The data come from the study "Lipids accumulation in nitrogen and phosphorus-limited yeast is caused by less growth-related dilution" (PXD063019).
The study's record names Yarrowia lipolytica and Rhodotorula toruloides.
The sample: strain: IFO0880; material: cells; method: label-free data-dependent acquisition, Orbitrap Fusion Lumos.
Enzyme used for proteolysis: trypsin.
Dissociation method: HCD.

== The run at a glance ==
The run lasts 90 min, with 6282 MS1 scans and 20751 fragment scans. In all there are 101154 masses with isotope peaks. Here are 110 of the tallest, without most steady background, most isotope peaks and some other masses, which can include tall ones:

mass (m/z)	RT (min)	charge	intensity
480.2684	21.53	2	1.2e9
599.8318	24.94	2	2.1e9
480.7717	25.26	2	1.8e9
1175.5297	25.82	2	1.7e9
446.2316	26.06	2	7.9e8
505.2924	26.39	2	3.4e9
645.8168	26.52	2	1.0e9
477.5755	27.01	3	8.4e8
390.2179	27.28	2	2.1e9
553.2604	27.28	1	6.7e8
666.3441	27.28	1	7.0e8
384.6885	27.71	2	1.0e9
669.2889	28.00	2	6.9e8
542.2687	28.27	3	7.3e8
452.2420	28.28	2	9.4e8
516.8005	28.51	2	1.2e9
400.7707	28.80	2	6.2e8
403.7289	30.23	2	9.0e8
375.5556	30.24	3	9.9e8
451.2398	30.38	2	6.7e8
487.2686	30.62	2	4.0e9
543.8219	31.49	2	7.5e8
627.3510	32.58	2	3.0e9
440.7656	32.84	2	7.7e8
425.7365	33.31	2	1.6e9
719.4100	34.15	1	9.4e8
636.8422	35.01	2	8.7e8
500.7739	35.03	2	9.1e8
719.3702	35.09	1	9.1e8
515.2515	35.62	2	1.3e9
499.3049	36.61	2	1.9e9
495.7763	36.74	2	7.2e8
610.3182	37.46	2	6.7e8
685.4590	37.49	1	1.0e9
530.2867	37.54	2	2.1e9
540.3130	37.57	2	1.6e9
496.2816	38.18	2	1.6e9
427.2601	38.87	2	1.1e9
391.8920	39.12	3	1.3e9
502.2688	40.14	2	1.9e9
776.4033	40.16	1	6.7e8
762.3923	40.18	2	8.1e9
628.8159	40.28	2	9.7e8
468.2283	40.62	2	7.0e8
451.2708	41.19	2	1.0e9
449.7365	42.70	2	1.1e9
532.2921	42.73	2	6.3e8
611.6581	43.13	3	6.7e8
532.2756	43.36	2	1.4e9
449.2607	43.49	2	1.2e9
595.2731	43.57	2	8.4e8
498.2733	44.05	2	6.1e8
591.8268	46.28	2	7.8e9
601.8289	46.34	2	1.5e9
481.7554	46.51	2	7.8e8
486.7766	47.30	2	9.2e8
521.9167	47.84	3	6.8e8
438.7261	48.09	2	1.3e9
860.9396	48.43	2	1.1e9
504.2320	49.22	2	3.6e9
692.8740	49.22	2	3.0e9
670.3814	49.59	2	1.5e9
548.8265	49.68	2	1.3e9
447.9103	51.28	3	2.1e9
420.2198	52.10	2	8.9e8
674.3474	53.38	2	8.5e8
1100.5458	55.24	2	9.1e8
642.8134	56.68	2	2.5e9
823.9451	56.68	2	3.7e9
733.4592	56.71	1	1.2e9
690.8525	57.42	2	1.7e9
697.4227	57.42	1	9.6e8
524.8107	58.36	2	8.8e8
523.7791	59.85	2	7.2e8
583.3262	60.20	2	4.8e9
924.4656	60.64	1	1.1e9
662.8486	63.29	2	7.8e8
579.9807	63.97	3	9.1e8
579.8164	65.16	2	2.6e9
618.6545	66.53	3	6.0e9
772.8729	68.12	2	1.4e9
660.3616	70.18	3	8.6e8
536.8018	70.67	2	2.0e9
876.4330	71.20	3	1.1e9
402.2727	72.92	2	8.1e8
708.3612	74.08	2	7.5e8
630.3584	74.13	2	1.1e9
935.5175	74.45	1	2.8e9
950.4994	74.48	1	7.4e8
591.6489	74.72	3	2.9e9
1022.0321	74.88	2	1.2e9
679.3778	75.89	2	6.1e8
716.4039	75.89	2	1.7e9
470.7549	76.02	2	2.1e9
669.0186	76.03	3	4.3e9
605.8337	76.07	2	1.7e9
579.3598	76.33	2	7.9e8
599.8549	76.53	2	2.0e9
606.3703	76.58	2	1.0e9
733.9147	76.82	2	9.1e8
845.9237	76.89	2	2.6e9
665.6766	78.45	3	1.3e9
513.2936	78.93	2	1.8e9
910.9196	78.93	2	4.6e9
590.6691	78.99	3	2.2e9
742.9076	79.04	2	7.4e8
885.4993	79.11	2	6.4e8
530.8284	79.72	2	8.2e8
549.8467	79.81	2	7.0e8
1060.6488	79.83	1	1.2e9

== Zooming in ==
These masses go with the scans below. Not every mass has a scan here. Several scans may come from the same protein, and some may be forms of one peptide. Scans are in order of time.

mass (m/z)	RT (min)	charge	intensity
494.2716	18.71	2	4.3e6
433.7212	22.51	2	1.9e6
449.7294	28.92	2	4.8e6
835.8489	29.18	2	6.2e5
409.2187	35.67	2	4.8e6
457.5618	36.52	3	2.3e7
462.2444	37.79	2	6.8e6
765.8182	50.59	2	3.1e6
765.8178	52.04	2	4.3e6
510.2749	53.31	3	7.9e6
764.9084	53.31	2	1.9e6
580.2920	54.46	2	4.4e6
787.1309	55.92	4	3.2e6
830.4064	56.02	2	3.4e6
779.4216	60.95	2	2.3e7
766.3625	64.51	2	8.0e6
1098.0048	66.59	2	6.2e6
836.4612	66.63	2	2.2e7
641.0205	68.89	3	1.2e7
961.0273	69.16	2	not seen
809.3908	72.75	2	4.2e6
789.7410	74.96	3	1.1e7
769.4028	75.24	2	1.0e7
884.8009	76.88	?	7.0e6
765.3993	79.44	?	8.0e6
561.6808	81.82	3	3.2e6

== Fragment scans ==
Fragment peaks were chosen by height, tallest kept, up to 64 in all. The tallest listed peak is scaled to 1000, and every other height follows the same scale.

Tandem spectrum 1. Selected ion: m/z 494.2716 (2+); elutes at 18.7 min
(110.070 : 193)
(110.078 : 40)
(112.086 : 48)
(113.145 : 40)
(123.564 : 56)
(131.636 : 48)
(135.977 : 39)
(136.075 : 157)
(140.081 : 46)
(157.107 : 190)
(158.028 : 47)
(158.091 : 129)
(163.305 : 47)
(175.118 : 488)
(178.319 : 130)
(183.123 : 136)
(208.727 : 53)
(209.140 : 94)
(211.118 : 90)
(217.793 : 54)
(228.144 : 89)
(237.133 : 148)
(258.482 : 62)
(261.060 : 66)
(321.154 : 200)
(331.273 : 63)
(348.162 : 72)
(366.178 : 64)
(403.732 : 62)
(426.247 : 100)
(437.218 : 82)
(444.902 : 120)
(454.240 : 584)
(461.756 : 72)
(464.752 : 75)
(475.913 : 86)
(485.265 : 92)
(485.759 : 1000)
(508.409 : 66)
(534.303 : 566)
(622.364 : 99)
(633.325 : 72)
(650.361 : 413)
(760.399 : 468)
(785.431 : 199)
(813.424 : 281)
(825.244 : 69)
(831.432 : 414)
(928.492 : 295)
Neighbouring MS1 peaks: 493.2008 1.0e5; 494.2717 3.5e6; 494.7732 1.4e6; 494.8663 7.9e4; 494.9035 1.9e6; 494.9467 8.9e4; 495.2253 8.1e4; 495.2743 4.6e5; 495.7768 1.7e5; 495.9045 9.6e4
Peak labels: 175.118 y1+ +R; 534.303 y4+ +PVY; 760.399 y6+ +PE; 831.432 y7+ +A; 228.144 b2+ +RA; 454.240 b4+ +PE; 650.361 b6+ +PV; 813.424 b7+ +Y; 157.107 y1-H2O+; 158.091 y1-NH3+; 321.154 y2-NH3+; 211.118 b2-NH3+; 437.218 b4-NH3+; 426.247 a4+; 622.364 a6+; 785.431 a7+; 485.265 precursor-H2O++; 485.759 precursor-NH3++; 112.086 R-NH3 immonium; 136.075 Y immonium
Call: RAPEPVYR
ID confidence: 99%
Also possible: none found

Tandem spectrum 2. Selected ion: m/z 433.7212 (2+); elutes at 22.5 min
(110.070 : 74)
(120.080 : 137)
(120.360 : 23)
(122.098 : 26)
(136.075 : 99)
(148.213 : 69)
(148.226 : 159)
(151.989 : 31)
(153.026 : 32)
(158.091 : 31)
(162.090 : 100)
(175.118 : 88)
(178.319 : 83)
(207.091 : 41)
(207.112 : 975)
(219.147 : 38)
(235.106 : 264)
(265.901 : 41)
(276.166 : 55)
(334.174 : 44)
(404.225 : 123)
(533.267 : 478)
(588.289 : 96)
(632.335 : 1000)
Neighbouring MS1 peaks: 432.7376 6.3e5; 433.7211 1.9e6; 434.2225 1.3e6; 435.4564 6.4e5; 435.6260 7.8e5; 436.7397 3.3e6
Peak labels: 175.118 y1+ +R; 276.166 y2+ +T; 404.225 y3+ +Q; 533.267 y4+ +E; 632.335 y5+ +V; 235.106 b2+ +SF; 334.174 b3+ +V; 158.091 y1-NH3+; 207.112 a2+; 120.080 F immonium
Call: SFVEQTR
ID confidence: 99%
Also possible: none found

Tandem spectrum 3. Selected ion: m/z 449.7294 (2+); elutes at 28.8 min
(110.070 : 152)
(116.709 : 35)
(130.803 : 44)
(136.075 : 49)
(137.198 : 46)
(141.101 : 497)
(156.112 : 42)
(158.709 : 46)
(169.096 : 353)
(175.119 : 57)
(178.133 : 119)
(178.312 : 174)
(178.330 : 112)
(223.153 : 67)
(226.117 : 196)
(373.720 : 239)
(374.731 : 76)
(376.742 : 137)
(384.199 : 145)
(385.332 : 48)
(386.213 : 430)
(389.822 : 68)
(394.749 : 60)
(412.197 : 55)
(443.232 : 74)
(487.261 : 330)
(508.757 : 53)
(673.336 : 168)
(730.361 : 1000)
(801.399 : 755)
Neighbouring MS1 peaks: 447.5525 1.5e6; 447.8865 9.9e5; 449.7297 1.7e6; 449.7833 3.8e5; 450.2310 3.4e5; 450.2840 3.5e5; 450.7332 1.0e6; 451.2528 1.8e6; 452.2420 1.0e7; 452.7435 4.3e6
Peak labels: 175.119 y1+ +R; 386.213 y4+ +PGG; 487.261 y5+ +T; 673.336 y6+ +W; 730.361 y7+ +G; 801.399 y8+ +A; 169.096 b2+ +PA; 226.117 b3+ +G; 412.197 b4+ +W; 141.101 a2+; 384.199 a4+
Call: PAGWTPGGR
ID confidence: 99%
Also possible: none found

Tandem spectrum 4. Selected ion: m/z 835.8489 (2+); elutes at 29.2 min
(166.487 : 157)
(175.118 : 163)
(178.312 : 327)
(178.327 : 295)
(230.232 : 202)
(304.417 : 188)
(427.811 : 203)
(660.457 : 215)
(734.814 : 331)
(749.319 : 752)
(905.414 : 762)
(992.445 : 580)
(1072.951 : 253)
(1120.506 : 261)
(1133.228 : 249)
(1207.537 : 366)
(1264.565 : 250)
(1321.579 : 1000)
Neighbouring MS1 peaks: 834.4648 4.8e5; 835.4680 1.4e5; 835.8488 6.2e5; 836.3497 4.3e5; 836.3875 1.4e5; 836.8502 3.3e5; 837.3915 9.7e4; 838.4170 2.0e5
Peak labels: 175.118 y1+ +R; 749.319 y7+; 905.414 y9+ +GV; 992.445 y10+ +S; 1120.506 y11+ +Q; 1207.537 y12+ +S; 1264.565 y13+ +G; 1321.579 y14+ +G; 734.814 y15++ +M[+15.9949]
Call: AMM[+15.9949]GGSQSGVGMDEAAR
ID confidence: 95%
Also possible: AM[+15.9949]MGGSQSGVGMDEAAR [5%]

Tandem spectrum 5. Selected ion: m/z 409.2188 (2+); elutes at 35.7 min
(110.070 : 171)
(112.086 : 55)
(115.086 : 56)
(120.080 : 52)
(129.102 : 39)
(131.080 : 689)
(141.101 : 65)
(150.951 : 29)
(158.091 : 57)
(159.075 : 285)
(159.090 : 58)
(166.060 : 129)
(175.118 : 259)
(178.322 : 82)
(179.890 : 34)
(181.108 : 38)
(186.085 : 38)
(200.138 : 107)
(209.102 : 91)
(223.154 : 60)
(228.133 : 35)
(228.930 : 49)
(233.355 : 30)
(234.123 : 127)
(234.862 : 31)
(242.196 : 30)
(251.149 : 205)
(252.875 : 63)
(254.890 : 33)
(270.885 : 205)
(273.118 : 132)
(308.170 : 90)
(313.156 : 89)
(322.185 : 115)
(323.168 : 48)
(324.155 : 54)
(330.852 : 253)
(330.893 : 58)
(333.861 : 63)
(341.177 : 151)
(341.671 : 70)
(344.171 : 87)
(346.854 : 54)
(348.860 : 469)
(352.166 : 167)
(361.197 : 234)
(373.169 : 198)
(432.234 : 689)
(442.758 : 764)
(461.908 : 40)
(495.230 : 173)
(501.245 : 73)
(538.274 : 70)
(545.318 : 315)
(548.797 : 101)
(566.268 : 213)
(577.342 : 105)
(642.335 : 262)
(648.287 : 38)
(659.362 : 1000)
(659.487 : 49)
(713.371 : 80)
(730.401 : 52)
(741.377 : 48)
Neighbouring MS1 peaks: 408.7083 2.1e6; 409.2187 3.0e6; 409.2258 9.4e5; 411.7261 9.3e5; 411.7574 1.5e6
Peak labels: 175.118 y1+ +R; 361.197 y2+ +W; 432.234 y3+ +A; 545.318 y4+ +L; 659.362 y5+ +N; 730.401 y6+ +A; 159.075 b2+ +SA; 273.118 b3+ +N; 158.091 y1-NH3+; 344.171 y2-NH3+; 642.335 y5-NH3+; 713.371 y6-NH3+; 131.080 a2+; 186.085 int. AN; 200.138 int. NL-CO; 228.133 int. NL; 112.086 R-NH3 immonium; 159.090 W immonium
Call: SANLAWR
ID confidence: 99%
Also possible: none found

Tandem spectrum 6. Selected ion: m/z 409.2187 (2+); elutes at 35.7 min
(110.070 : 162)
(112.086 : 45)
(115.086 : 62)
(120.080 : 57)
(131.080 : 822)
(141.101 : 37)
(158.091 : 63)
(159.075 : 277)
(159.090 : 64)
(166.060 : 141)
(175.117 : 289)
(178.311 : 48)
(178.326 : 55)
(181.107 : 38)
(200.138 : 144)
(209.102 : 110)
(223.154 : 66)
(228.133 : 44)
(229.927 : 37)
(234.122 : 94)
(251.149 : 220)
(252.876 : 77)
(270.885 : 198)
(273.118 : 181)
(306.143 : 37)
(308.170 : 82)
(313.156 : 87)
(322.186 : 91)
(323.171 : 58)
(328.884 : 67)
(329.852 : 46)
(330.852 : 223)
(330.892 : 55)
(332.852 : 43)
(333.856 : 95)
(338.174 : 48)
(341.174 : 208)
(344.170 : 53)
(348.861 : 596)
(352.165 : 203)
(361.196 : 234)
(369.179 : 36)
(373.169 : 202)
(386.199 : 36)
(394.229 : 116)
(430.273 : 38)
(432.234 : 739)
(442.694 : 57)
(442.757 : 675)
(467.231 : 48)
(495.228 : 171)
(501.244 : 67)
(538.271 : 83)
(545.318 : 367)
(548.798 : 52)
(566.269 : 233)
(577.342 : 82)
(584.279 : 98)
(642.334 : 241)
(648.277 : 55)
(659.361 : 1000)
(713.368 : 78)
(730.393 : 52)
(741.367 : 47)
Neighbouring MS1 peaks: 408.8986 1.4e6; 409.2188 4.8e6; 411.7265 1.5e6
Same precursor as scan 5 and at about the same time. Recurring here: that scan's b2+, b3+, y1+, y2+, y3+, y4+, y5+ and y6+.
Peak labels: 175.117 y1+ +R; 361.196 y2+ +W; 432.234 y3+ +A; 545.318 y4+ +L; 659.361 y5+ +N; 730.393 y6+ +A; 159.075 b2+ +SA; 273.118 b3+ +N; 386.199 b4+ +L; 158.091 y1-NH3+; 344.170 y2-NH3+; 642.334 y5-NH3+; 713.368 y6-NH3+; 369.179 b4-NH3+; 131.080 a2+; 200.138 int. NL-CO; 228.133 int. NL; 112.086 R-NH3 immonium; 159.090 W immonium
Call: SANLAWR
ID confidence: 99%
Also possible: none found

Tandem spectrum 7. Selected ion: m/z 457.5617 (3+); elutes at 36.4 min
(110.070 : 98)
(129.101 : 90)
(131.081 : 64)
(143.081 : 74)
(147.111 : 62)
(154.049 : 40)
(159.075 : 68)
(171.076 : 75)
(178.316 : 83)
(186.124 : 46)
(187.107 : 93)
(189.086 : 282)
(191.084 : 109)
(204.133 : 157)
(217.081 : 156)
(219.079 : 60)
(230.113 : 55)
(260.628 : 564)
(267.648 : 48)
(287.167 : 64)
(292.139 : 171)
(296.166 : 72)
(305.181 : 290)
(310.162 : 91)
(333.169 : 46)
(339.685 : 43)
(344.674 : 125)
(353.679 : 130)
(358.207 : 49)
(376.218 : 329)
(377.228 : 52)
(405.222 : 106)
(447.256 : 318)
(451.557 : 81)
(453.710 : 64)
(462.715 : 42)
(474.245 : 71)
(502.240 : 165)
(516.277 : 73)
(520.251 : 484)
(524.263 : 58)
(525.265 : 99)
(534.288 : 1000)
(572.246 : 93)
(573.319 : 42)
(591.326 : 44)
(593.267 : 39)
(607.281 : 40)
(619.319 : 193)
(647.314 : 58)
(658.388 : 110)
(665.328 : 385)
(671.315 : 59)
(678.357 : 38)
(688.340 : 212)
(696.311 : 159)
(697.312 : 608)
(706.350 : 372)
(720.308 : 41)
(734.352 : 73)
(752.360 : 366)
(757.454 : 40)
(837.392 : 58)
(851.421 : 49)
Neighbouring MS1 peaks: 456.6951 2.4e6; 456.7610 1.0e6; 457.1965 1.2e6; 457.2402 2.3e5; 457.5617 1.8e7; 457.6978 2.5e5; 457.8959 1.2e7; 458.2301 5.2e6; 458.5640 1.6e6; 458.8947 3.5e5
Peak labels: none
Call: none found

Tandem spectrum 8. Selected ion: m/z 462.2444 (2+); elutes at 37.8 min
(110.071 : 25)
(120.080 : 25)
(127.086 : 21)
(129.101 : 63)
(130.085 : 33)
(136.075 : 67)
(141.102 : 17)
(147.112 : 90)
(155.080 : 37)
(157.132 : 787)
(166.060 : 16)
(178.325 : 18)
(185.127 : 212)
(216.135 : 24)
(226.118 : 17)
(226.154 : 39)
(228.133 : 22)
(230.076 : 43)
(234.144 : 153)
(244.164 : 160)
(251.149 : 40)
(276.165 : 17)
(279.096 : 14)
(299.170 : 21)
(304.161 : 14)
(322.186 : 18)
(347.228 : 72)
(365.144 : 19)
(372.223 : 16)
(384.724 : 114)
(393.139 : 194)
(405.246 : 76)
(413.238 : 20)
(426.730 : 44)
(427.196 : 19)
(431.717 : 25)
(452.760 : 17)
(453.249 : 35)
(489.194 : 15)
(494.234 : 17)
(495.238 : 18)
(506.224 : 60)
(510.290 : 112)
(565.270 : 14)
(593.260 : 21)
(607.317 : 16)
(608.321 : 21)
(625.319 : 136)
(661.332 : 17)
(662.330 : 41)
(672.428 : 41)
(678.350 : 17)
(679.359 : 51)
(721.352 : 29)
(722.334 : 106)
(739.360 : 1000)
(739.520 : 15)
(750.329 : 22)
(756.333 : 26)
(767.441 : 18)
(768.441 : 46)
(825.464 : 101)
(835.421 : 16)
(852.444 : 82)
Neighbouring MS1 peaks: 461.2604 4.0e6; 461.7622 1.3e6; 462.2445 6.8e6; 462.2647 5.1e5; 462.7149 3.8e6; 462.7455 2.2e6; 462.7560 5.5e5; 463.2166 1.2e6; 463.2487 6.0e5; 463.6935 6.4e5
Peak labels: 147.112 y1+ +K; 234.144 y2+ +S; 347.228 y3+ +I; 510.290 y4+ +Y; 625.319 y5+ +D; 739.360 y6+ +N; 852.444 y7+ +L; 426.730 y7++; 185.127 b2+ +AL; 299.170 b3+ +N; 129.101 y1-H2O+; 130.085 y1-NH3+; 216.135 y2-H2O+; 721.352 y6-H2O+; 722.334 y6-NH3+; 835.421 y7-NH3+; 157.132 a2+; 228.133 int. LN; 230.076 int. ND; 279.096 int. DY; 393.139 int. NDY; 506.224 int. LNDY; 136.075 Y immonium
Call: ALNDYISK
ID confidence: 99%
Also possible: none found

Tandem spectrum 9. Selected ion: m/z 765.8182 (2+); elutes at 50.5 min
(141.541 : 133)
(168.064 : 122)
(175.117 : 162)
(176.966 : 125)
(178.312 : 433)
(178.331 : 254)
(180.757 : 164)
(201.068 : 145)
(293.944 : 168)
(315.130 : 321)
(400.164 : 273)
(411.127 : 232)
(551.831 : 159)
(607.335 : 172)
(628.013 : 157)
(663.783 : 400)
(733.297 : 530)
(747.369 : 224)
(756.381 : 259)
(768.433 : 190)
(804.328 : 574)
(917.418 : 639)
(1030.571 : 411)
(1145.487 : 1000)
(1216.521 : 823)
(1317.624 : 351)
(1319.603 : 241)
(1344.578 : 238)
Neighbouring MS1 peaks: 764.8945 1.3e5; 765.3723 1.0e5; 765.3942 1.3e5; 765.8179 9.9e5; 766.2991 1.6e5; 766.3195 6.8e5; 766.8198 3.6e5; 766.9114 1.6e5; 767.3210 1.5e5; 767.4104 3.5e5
Peak labels: 175.117 y1+ +R; 733.297 y5+; 804.328 y6+ +A; 917.418 y7+ +L; 1145.487 y8+ +C[+125.0477]; 1216.521 y9+ +A; 1344.578 y10+ +Q; 315.130 b3+ +GEQ; 663.783 y10-H2O++
Call: GEQAC[+125.0477]LANC[+125.0477]TDR
ID confidence: 99%
Also possible: none found

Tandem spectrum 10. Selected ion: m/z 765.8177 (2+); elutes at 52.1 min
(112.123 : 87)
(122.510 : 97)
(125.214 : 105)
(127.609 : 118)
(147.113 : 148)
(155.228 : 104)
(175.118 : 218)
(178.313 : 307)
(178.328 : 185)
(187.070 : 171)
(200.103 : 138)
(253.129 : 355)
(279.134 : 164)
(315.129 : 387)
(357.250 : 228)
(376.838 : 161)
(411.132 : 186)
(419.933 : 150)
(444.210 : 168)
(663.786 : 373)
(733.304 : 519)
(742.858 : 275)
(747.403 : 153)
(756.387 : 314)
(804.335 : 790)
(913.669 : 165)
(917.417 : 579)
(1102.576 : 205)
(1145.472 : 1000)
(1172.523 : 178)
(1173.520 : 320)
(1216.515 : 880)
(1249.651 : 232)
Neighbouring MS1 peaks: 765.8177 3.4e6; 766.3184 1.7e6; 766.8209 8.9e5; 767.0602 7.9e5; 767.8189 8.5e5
The same precursor as scan 9, but 2 min later. Shared peaks include that scan's b3+, y1+, y5+, y6+, y7+, y8+ and y9+.
Peak labels: 175.118 y1+ +R; 733.304 y5+; 804.335 y6+ +A; 917.417 y7+ +L; 1145.472 y8+ +C[+125.0477]; 1216.515 y9+ +A; 187.070 b2+ +GE; 315.129 b3+ +Q; 663.786 y10-H2O++; 200.103 int. QA
Call: GEQAC[+125.0477]LANC[+125.0477]TDR
ID confidence: 99%
Also possible: none found

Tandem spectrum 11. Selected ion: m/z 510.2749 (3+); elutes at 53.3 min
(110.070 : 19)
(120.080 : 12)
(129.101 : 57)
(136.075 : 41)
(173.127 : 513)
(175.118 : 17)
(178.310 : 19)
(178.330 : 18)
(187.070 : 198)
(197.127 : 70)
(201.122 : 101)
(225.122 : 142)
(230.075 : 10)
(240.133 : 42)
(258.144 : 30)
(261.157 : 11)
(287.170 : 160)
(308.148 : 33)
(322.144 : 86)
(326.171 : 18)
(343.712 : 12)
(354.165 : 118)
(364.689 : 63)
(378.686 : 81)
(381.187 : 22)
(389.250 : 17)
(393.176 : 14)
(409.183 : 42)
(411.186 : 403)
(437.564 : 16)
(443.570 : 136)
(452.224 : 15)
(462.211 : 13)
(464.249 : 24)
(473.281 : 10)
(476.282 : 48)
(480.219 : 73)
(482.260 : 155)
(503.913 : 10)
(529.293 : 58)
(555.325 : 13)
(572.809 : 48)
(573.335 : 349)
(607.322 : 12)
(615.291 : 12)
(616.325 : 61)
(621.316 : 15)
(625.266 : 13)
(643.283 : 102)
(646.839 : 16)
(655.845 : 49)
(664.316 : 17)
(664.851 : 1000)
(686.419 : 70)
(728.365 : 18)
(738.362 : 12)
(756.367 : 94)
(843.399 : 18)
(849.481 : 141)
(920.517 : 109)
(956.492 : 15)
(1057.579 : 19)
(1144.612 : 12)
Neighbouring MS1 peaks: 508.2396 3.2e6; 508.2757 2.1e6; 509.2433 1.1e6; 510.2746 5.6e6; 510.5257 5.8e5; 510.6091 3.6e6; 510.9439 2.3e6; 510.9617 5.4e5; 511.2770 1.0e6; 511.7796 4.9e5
Peak labels: 175.118 y1+ +R; 389.250 y3+ +LT; 476.282 y4+ +S; 573.335 y5+ +P; 287.170 y5++; 686.419 y6+ +L; 343.712 y6++; 849.481 y7+ +Y; 920.517 y8+ +A; 1057.579 y9+ +H; 529.293 y9++; 1144.612 y10+ +S; 572.809 y10++; 616.325 y11++ +S; 664.851 y12++ +P; 443.570 y12+++; 201.122 b2+ +SL; 843.399 b8+; 956.492 b9+ +L; 555.325 y5-H2O+; 607.322 y11-H2O++; 655.845 y12-H2O++; 173.127 a2+; 409.183 int. PSSH; 480.219 int. PSSHA; 643.283 int. PSSHAY; 110.070 H immonium; 136.075 Y immonium
Call: SLPSSHAYLPSLTR
ID confidence: 99%
Also possible: none found

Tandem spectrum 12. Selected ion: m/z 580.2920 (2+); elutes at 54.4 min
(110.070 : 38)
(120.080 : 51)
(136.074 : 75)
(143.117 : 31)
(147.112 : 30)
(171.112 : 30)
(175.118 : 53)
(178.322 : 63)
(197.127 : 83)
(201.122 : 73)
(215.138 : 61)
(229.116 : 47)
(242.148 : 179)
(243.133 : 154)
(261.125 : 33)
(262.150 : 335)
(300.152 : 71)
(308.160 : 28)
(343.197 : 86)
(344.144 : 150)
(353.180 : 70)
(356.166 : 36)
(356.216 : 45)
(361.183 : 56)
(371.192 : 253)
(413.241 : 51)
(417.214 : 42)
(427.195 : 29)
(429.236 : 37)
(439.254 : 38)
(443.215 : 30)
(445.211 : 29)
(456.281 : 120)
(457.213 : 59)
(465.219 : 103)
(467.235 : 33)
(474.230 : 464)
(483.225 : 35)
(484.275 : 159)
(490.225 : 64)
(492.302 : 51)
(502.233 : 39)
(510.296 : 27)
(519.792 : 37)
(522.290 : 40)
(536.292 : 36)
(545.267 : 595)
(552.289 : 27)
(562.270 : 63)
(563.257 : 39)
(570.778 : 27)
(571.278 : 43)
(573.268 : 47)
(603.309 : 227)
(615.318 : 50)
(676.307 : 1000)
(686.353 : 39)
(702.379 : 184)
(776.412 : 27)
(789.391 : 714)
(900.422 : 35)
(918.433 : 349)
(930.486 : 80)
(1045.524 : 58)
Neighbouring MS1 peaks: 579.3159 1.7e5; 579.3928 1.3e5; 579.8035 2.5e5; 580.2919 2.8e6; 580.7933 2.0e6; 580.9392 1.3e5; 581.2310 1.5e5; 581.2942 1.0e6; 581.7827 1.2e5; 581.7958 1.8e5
Peak labels: 175.118 y1+ +R; 262.150 y2+ +S; 474.230 y4+ +PD; 545.267 y5+ +A; 676.307 y6+ +M; 789.391 y7+ +L; 918.433 y8+ +E; 242.148 b3+ +AGL; 371.192 b4+ +E; 484.275 b5+ +L; 615.318 b6+ +M; 686.353 b7+ +A; 900.422 y8-H2O+; 353.180 b4-H2O+; 343.197 a4+; 456.281 a5+; 143.117 int. GL-CO; 171.112 int. GL; 215.138 int. LE-CO; 243.133 int. LE; 300.152 int. GLE; 356.216 int. LEL; 413.241 int. GLEL; 445.211 int. ELMA
Call: AGLELMAPDSR
ID confidence: 99%
Also possible: none found
Probable second peptide in the scan: LDDLVIEADR (2+), giving 229.116 b2+; 344.144 b3+; 361.183 y3+; 490.225 y4+; 603.309 y5+; 702.379 y6+; 930.486 y8+

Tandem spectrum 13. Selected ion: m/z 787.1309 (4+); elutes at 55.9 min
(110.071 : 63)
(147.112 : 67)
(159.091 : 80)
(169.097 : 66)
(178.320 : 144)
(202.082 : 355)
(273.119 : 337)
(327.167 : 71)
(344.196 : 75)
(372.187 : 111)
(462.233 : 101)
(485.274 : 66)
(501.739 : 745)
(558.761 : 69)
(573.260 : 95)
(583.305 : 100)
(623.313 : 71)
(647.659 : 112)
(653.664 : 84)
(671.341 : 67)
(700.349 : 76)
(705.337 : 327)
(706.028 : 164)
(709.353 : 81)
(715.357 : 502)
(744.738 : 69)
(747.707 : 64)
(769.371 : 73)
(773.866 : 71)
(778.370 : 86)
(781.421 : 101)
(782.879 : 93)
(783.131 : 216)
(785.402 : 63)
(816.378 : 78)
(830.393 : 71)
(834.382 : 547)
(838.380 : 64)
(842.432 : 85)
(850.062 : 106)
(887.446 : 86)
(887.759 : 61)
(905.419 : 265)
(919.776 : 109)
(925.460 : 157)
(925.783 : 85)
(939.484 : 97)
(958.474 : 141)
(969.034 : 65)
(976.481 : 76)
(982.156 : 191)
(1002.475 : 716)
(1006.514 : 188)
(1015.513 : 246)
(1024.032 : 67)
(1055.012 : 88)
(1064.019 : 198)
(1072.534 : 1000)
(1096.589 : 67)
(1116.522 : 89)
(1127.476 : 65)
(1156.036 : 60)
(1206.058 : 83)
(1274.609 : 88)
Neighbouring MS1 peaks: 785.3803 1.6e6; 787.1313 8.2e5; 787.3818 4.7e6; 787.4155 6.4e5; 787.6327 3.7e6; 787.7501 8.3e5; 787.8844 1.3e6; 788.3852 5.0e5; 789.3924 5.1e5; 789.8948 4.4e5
Peak labels: 147.112 y1+ +K; 462.233 y3+ +WE; 705.337 y5+ +GW; 834.382 y6+ +E; 905.419 y7+ +A; 1002.475 y8+ +P; 501.739 y8++; 1116.522 y9+ +N; 558.761 y9++; 1206.058 y23++; 850.062 y24+++ +H; 887.759 y25+++ +L; 925.460 y26+++ +L; 958.474 y27+++ +V; 982.156 y28+++ +A; 202.082 b2+ +SN; 273.119 b3+ +A; 372.187 b4+ +V; 485.274 b5+ +L; 842.432 b17++; 653.664 b20+++ +STS; 1015.513 b21++ +A; 1072.534 b22++ +N; 715.357 b22+++; 747.707 b23+++ +P; 816.378 y6-H2O+; 1006.514 b21-H2O++; 1064.019 b22-NH3++; 344.196 a4+; 782.879 precursor-NH3++++; 169.097 int. PA; 110.071 H immonium; 159.091 W immonium; 783.131 precursor-NH3++++ isotope
Call: SNAVLLHTGLSASSHAHSTSANPAEGWWEK
ID confidence: 99%
Also possible: none found

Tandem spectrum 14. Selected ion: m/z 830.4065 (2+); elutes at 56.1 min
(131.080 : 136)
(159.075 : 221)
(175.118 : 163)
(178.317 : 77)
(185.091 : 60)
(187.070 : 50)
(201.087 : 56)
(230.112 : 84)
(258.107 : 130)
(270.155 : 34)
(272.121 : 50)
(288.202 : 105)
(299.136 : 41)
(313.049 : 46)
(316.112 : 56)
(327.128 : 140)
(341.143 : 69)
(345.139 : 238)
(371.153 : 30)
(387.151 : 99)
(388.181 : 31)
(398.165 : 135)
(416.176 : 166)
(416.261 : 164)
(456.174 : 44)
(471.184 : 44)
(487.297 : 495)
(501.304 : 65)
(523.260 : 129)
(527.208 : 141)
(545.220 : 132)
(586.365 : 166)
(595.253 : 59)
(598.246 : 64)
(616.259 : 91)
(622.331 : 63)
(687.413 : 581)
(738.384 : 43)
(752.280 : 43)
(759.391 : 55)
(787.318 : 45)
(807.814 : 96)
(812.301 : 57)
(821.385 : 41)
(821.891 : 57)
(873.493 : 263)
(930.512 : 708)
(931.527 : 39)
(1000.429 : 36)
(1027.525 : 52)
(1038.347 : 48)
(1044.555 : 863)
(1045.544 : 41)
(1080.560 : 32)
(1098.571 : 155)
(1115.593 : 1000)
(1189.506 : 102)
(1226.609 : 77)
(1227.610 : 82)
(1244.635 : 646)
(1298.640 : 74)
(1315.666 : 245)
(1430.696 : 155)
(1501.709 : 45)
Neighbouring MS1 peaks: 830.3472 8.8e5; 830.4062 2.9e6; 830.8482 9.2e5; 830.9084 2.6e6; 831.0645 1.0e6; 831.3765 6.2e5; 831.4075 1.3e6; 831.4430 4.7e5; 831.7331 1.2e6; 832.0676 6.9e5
Peak labels: 175.118 y1+ +R; 288.202 y2+ +I; 416.261 y3+ +Q; 487.297 y4+ +A; 586.365 y5+ +V; 687.413 y6+ +T; 873.493 y7+ +W; 930.512 y8+ +G; 1044.555 y9+ +N; 1115.593 y10+ +A; 1244.635 y11+ +E; 1315.666 y12+ +A; 1430.696 y13+ +D; 159.075 b2+ +SA; 230.112 b3+ +A; 345.139 b4+ +D; 416.176 b5+ +A; 545.220 b6+ +E; 616.259 b7+ +A; 787.318 b9+ +NG; 1027.525 y9-NH3+; 1098.571 y10-NH3+; 1227.610 y11-NH3+; 1298.640 y12-NH3+; 327.128 b4-H2O+; 398.165 b5-H2O+; 527.208 b6-H2O+; 598.246 b7-H2O+; 131.080 a2+; 388.181 a5+; 821.891 precursor-NH3++; 187.070 int. AD; 201.087 int. AE; 258.107 int. AAD; 272.121 int. AEA; 316.112 int. DAE; 387.151 int. ADAE
Call: SAADAEANGWTVAQIR
ID confidence: 99%
Also possible: none found
Probable second peptide in the scan: C[+125.0477]EIC[+125.0477]SDHVYQGR (2+), giving 523.260 y4+; 622.331 y5+; 759.391 y6+; 1189.506 y9+

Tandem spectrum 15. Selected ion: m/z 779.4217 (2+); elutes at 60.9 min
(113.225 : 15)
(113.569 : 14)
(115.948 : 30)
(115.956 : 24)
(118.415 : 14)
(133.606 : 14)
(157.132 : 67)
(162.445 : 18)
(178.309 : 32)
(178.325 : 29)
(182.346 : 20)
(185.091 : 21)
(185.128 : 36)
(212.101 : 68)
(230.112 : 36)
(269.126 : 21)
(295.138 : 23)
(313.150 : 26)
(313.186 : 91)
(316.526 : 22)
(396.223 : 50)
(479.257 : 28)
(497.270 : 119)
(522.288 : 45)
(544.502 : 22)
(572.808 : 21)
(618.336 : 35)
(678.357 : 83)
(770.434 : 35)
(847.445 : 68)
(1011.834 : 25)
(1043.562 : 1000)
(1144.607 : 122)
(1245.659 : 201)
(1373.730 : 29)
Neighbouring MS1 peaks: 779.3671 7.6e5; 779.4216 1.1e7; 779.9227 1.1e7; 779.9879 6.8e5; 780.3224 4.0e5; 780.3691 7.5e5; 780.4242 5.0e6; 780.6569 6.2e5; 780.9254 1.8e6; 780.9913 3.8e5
Peak labels: 618.336 y5+; 847.445 y7+ +TQ; 1043.562 y9+ +PV; 522.288 y9++; 1144.607 y10+ +T; 572.808 y10++; 1245.659 y11+ +T; 1373.730 y12+ +Q; 185.128 b2+ +AI; 313.186 b3+ +Q; 678.357 y12-H2O++; 396.223 b4-H2O+; 497.270 b5-H2O+; 157.132 a2+; 212.101 int. QT-H2O; 230.112 int. QT
Call: AIQTTPVTQWGLSR
ID confidence: 90%
Also possible: none found

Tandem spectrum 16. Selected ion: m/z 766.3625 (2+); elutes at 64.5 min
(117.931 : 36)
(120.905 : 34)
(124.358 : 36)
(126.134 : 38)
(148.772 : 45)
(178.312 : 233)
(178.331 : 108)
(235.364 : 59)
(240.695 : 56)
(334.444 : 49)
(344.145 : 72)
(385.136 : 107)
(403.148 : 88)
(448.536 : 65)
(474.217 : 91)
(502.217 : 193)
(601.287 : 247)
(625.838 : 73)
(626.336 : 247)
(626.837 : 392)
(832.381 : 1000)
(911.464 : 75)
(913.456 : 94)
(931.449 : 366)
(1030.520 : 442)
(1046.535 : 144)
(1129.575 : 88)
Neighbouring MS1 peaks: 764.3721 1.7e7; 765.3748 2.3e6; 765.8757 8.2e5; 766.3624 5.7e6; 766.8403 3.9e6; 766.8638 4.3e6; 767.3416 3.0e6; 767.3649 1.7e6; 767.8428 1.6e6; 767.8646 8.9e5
Peak labels: 832.381 y7+; 931.449 y8+ +V; 1030.520 y9+ +V; 403.148 b4+; 502.217 b5+ +V; 601.287 b6+ +V; 385.136 b4-H2O+; 344.145 int. DEV
Call: TGDEVVVPGEGMWR
ID confidence: 90%
Also possible: none found

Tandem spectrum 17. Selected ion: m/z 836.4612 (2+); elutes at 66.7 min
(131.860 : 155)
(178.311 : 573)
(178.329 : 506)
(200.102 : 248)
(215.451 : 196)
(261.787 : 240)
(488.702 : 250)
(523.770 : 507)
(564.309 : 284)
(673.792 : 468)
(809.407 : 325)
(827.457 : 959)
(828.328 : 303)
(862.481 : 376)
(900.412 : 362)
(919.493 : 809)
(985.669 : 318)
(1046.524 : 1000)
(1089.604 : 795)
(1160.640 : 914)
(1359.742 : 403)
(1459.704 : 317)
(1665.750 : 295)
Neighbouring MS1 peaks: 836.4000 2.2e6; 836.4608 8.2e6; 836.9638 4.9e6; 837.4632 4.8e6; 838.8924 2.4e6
Peak labels: 862.481 y8+; 919.493 y9+ +G; 1089.604 y11+ +GL; 1160.640 y12+ +A; 1359.742 y14+ +AQ; 200.102 b2+ +QA; 827.457 precursor-H2O++
Call: QALAQAGLGGLSVARPY
ID confidence: 90%
Also possible: none found

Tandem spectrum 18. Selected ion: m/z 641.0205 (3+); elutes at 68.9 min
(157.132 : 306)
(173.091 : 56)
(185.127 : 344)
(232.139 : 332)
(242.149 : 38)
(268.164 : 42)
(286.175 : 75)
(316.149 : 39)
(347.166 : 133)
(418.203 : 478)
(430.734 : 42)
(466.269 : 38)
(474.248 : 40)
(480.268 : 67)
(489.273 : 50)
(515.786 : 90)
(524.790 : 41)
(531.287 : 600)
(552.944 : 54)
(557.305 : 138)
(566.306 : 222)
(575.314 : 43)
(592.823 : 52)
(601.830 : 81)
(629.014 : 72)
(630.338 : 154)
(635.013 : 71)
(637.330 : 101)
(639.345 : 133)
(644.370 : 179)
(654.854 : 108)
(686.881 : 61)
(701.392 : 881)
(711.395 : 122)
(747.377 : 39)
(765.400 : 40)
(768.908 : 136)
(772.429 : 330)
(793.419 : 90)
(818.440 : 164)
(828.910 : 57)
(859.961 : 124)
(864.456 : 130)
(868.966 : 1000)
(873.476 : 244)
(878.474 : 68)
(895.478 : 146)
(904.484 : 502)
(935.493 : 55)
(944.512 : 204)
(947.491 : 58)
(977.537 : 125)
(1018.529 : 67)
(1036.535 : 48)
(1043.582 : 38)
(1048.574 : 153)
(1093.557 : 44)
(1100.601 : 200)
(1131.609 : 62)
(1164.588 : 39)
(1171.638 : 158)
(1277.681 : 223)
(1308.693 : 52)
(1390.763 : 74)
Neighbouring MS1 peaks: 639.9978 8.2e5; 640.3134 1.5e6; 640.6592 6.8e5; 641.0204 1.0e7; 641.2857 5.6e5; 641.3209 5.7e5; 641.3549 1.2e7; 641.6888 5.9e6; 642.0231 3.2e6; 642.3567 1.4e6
Peak labels: 232.139 y2+ +GR; 347.166 y3+ +D; 418.203 y4+ +A; 531.287 y5+ +L; 644.370 y6+ +L; 701.392 y7+ +G; 772.429 y8+ +A; 873.476 y9+ +T; 944.512 y10+ +A; 1043.582 y11+ +V; 1100.601 y12+ +G; 1171.638 y13+ +A; 1308.693 y14+ +H; 654.854 y14++; 711.395 y15++ +L; 768.908 y16++ +D; 818.440 y17++ +V; 868.966 y18++ +T; 904.484 y19++ +A; 185.127 b2+ +IA; 286.175 b3+ +T; 878.474 b9+; 977.537 b10+ +V; 489.273 b10++; 1048.574 b11+ +A; 524.790 b11++; 575.314 b12++ +T; 1277.681 b14+ +AG; 639.345 b14++; 1390.763 b15+ +L; 859.961 y18-H2O++; 895.478 y19-H2O++; 268.164 b3-H2O+; 430.734 b9-H2O++; 480.268 b10-H2O++; 515.786 b11-H2O++; 1131.609 b12-H2O+; 566.306 b12-H2O++; 601.830 b13-H2O++; 630.338 b14-H2O++; 686.881 b15-H2O++; 157.132 a2+; 635.013 precursor-H2O+++; 173.091 int. AT; 242.149 int. AGL; 316.149 int. TVD
Call: IATVDLHAGVATAGLLADGR
ID confidence: 99%
Also possible: none found

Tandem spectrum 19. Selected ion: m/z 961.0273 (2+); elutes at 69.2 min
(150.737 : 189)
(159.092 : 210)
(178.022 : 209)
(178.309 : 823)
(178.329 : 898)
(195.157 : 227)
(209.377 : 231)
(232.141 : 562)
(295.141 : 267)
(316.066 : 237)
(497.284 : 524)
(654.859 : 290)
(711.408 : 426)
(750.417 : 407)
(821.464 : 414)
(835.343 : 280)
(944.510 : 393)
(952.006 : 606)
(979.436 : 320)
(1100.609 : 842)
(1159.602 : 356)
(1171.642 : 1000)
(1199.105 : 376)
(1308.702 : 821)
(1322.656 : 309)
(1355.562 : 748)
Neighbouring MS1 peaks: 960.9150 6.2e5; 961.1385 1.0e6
The same neutral mass as scan 18, at another charge and at about the same time. Recurring here: scan 18's y2+, y10+, y12+, y13+, y14+, y14++ and y15++.
Peak labels: 232.141 y2+ +GR; 944.510 y10+; 1100.609 y12+ +GV; 1171.642 y13+ +A; 1308.702 y14+ +H; 654.859 y14++; 711.408 y15++ +L; 750.417 b7+; 821.464 b8+ +A
Call: IATVDLHAGVATAGLLADGR
ID confidence: 90%
Also possible: none found

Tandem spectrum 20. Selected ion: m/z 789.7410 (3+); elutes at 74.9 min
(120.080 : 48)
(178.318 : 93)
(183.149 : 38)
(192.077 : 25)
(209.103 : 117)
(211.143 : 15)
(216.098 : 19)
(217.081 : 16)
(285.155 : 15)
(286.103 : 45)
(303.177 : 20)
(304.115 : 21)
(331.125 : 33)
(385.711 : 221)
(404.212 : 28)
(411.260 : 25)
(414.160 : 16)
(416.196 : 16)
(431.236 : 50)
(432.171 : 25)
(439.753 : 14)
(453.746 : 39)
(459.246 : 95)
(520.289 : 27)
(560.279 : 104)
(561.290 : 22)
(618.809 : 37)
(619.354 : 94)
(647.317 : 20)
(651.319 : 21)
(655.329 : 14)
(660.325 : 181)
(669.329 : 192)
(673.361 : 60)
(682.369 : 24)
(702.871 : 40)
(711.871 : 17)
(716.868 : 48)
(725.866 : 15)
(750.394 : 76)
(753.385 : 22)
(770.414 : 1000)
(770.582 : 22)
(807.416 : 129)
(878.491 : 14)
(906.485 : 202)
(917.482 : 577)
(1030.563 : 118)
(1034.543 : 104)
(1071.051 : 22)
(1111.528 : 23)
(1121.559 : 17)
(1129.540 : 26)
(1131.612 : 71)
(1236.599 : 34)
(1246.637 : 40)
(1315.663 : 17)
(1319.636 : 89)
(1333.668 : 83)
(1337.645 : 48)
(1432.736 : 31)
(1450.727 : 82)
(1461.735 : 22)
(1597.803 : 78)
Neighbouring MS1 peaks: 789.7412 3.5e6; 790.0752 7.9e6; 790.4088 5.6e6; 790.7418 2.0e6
Peak labels: 303.177 y2+ +QR; 431.236 y3+ +Q; 560.279 y4+ +E; 673.361 y5+ +I; 770.414 y6+ +P; 385.711 y6++; 917.482 y7+ +F; 459.246 y7++; 1030.563 y8+ +L; 1131.612 y9+ +T; 1246.637 y10+ +D; 1333.668 y11+ +S; 1461.735 y12+ +Q; 209.103 b2+ +AH; 520.289 b5+ +PTL; 619.354 b6+ +V; 750.394 b7+ +M; 807.416 b8+ +G; 404.212 b8++; 906.485 b9+ +V; 453.746 b9++; 1034.543 b10+ +Q; 561.290 b11++ +S; 1236.599 b12+ +D; 618.809 b12++; 1337.645 b13+ +T; 669.329 b13++; 1450.727 b14+ +L; 725.866 b14++; 1597.803 b15+ +F; 753.385 y6-NH3+; 1315.663 y11-H2O+; 1071.051 y19-H2O++; 1319.636 b13-H2O+; 660.325 b13-H2O++; 1432.736 b14-H2O+; 716.868 b14-H2O++; 878.491 a9+; 183.149 int. PI-CO; 211.143 int. PI; 216.098 int. QS; 217.081 int. DT; 285.155 int. GVQ; 286.103 int. SDT-H2O; 304.115 int. SDT; 331.125 int. QSD; 411.260 int. PTLV; 416.196 int. MGVQ; 432.171 int. QSDT; 120.080 F immonium
Call: AHPTLVMGVQSDTLFPIEQQR
ID confidence: 99%
Also possible: none found

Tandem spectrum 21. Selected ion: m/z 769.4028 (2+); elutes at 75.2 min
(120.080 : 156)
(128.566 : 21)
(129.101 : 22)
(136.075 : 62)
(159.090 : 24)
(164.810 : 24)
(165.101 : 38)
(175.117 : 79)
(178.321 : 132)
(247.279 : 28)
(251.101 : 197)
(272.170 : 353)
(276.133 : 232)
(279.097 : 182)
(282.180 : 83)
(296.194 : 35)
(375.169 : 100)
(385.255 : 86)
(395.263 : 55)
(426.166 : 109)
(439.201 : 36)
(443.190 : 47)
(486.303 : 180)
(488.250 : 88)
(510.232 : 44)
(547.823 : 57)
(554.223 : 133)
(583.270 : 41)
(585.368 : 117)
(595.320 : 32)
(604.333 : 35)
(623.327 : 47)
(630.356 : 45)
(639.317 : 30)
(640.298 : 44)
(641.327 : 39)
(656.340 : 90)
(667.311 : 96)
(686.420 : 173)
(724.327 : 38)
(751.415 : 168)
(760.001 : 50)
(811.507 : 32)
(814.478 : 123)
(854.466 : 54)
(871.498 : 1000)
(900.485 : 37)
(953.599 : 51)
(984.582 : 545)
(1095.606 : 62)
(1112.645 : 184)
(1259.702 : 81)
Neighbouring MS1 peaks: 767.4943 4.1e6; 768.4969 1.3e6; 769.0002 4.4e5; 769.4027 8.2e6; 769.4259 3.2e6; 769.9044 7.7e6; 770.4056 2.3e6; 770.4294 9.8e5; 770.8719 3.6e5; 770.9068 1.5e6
Peak labels: 175.117 y1+ +R; 272.170 y2+ +P; 385.255 y3+ +L; 486.303 y4+ +T; 585.368 y5+ +V; 686.420 y6+ +T; 814.478 y7+ +Q; 871.498 y8+ +G; 984.582 y9+ +L; 1112.645 y10+ +Q; 1259.702 y11+ +F; 630.356 y11++; 279.097 b2+ +DY; 426.166 b3+ +F; 554.223 b4+ +Q; 667.311 b5+ +L; 724.327 b6+ +G; 854.466 y8-NH3+; 1095.606 y10-NH3+; 547.823 y10-H2O++; 251.101 a2+; 639.317 a5+; 276.133 int. FQ; 120.080 F immonium; 136.075 Y immonium
Call: DYFQLGQTVTLPR
ID confidence: 99%
Also possible: none found

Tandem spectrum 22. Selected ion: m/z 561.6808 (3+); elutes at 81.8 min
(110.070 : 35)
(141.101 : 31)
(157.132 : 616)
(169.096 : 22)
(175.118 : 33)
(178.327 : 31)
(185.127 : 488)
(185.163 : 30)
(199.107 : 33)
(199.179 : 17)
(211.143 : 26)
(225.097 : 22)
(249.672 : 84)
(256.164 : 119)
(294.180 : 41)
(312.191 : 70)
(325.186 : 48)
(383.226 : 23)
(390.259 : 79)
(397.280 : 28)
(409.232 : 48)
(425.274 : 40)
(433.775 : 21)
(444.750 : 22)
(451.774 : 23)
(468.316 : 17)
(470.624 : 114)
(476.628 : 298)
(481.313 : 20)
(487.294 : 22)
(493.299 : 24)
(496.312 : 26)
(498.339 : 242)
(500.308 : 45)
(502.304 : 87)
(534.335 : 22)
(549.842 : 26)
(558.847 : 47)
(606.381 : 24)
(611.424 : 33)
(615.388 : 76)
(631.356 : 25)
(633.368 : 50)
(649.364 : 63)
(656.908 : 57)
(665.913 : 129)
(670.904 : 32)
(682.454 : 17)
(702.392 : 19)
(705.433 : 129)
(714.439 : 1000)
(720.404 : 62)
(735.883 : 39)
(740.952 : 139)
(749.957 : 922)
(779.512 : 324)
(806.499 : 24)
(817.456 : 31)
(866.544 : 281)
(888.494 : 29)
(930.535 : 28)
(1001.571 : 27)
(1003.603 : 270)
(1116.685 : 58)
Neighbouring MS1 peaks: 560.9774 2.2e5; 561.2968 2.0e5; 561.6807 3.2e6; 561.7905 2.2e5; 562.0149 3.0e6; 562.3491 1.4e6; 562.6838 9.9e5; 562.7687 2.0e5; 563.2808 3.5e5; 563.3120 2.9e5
Peak labels: 175.118 y1+ +R; 498.339 y4+ +PLL; 249.672 y4++; 611.424 y5+ +L; 682.454 y6+ +A; 779.512 y7+ +P; 390.259 y7++; 866.544 y8+ +S; 433.775 y8++; 1003.603 y9+ +H; 502.304 y9++; 1116.685 y10+ +L; 558.847 y10++; 615.388 y11++ +L; 665.913 y12++ +T; 714.439 y13++ +P; 476.628 y13+++; 749.957 y14++ +A; 500.308 y14+++; 806.499 y15++ +L; 185.127 b2+ +AL; 256.164 b3+ +A; 1001.571 b10+; 481.313 y4-NH3+; 493.299 y9-H2O++; 549.842 y10-H2O++; 606.381 y11-H2O++; 656.908 y12-H2O++; 705.433 y13-H2O++; 740.952 y14-H2O++; 157.132 a2+; 141.101 int. AP-CO; 169.096 int. AP; 199.107 int. PT; 211.143 int. LP; 225.097 int. HS; 294.180 int. PTL-H2O; 312.191 int. PTL; 383.226 int. LAPT; 425.274 int. PTLL; 649.364 int. PTLLHS; 110.070 H immonium
Call: ALAPTLLHSPALPLLR
ID confidence: 99%
Also possible: none found

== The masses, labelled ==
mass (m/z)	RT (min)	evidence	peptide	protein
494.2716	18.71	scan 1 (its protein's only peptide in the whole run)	RAPEPVYR	FGENESH: predicted gene_12.182 protein (A0A0K3CSJ5) (rests on one peptide)
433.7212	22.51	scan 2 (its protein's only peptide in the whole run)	SFVEQTR	Isopenicillin N synthase-like Fe(2+) 2OG dioxygenase domain-containing protein (A0A2T0A4U5) (rests on one peptide)
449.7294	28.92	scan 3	PAGWTPGGR	RHTO0S14e05050g1_1 (A0A061BKK6)
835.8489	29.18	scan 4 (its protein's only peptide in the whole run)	AMM[+15.9949]GGSQSGVGMDEAAR (site uncertain)	Inositolphosphorylceramide synthase subunit Kei1-domain containing protein (A0A2T0AI59) (rests on one peptide)
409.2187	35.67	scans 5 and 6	SANLAWR	BY PROTMAP: gi|472581076|gb|EMS18831.1| glutathione transferase omega-1 [Rhodosporidium toruloides NP11] gi|647403154|emb|CDR49312.1| RHTO0S25e01024g1_1 [Rhodosporidium toruloides] (A0A0K3CKG3)
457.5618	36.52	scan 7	unknown	-
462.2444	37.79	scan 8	ALNDYISK	XPR2
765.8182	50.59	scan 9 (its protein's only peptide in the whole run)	GEQAC[+125.0477]LANC[+125.0477]TDR	Mitochondrial import inner membrane translocase subunit (A0A511KFW0) (rests on one peptide)
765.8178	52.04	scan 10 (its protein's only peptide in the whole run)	GEQAC[+125.0477]LANC[+125.0477]TDR	Mitochondrial import inner membrane translocase subunit (A0A511KFW0) (rests on one peptide)
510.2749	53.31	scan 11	SLPSSHAYLPSLTR	Homoserine o-acetyltransferase (A0A511KGP5)
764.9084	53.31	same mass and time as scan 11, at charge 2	SLPSSHAYLPSLTR	Homoserine o-acetyltransferase (A0A511KGP5)
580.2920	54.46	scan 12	AGLELMAPDSR	BY PROTMAP: gi|472581076|gb|EMS18831.1| glutathione transferase omega-1 [Rhodosporidium toruloides NP11] gi|647403154|emb|CDR49312.1| RHTO0S25e01024g1_1 [Rhodosporidium toruloides] (A0A0K3CKG3)
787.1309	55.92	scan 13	SNAVLLHTGLSASSHAHSTSANPAEGWWEK	a variant or close relative of Homoserine o-acetyltransferase (A0A511KGP5)
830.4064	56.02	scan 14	SAADAEANGWTVAQIR	MutS domain V-domain containing protein (A0A2T0A858)
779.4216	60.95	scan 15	AIQTTPVTQWGLSR	XPR2
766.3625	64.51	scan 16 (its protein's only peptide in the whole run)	TGDEVVVPGEGMWR	BY PROTMAP: gi|472585594|gb|EMS23145.1| protein of heat shock protein DnaJ family [Rhodosporidium toruloides NP11] gi|647400722|emb|CDR46432.1| RHTO0S12e04390g1_1 [Rhodosporidium toruloides] (A0A0K3CQC0) (rests on one peptide)
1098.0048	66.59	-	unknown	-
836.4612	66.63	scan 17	QALAQAGLGGLSVARPY	MutS domain V-domain containing protein (A0A2T0A858)
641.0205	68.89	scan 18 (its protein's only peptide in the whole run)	IATVDLHAGVATAGLLADGR	Proteasome subunit alpha type (A0A061AR97) (rests on one peptide)
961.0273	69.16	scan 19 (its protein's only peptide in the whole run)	IATVDLHAGVATAGLLADGR	Proteasome subunit alpha type (A0A061AR97) (rests on one peptide)
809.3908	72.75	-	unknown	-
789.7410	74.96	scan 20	AHPTLVMGVQSDTLFPIEQQR	Homoserine o-acetyltransferase (A0A511KGP5)
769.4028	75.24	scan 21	DYFQLGQTVTLPR	RHTO0S14e05050g1_1 (A0A061BKK6)
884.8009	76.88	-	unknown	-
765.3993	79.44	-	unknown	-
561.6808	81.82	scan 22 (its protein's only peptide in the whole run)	ALAPTLLHSPALPLLR	Inositol-pentakisphosphate 2-kinase (A0A0K3CLX5) (rests on one peptide)

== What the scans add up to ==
- Scans 3 and 21: 2 peptides of RHTO0S14e05050g1_1 (RHTO0S_14e05050g, A0A061BKK6). These scans cover residues 233-245 and 390-398 of its 398 residues.
- Scans 5, 6 and 12: 2 peptides of BY PROTMAP: gi|472581076|gb|EMS18831.1| glutathione transferase omega-1 [Rhodosporidium toruloides NP11] gi|647403154|emb|CDR49312.1| RHTO0S25e01024g1_1 [Rhodosporidium toruloides] (FGENESH: predicted gene_9.389, A0A0K3CKG3). These scans cover residues 605-615 and 736-742 of its 1261 residues.
- Scans 8 and 15: 2 peptides of Alkaline extracellular protease (XPR2, P09230, Yarrowia lipolytica). These scans cover residues 158-171 and 275-282 of its 454 residues.
- Scans 11, 13 and 20: 3 peptides of Homoserine o-acetyltransferase (Rt10032_c08g3564, A0A511KGP5) or of its close relatives.
- Scans 14 and 17: 2 peptides of MutS domain V-domain containing protein (AAT19DRAFT_14548, A0A2T0A858). These scans cover residues 466-482 and 535-550 of its 1025 residues.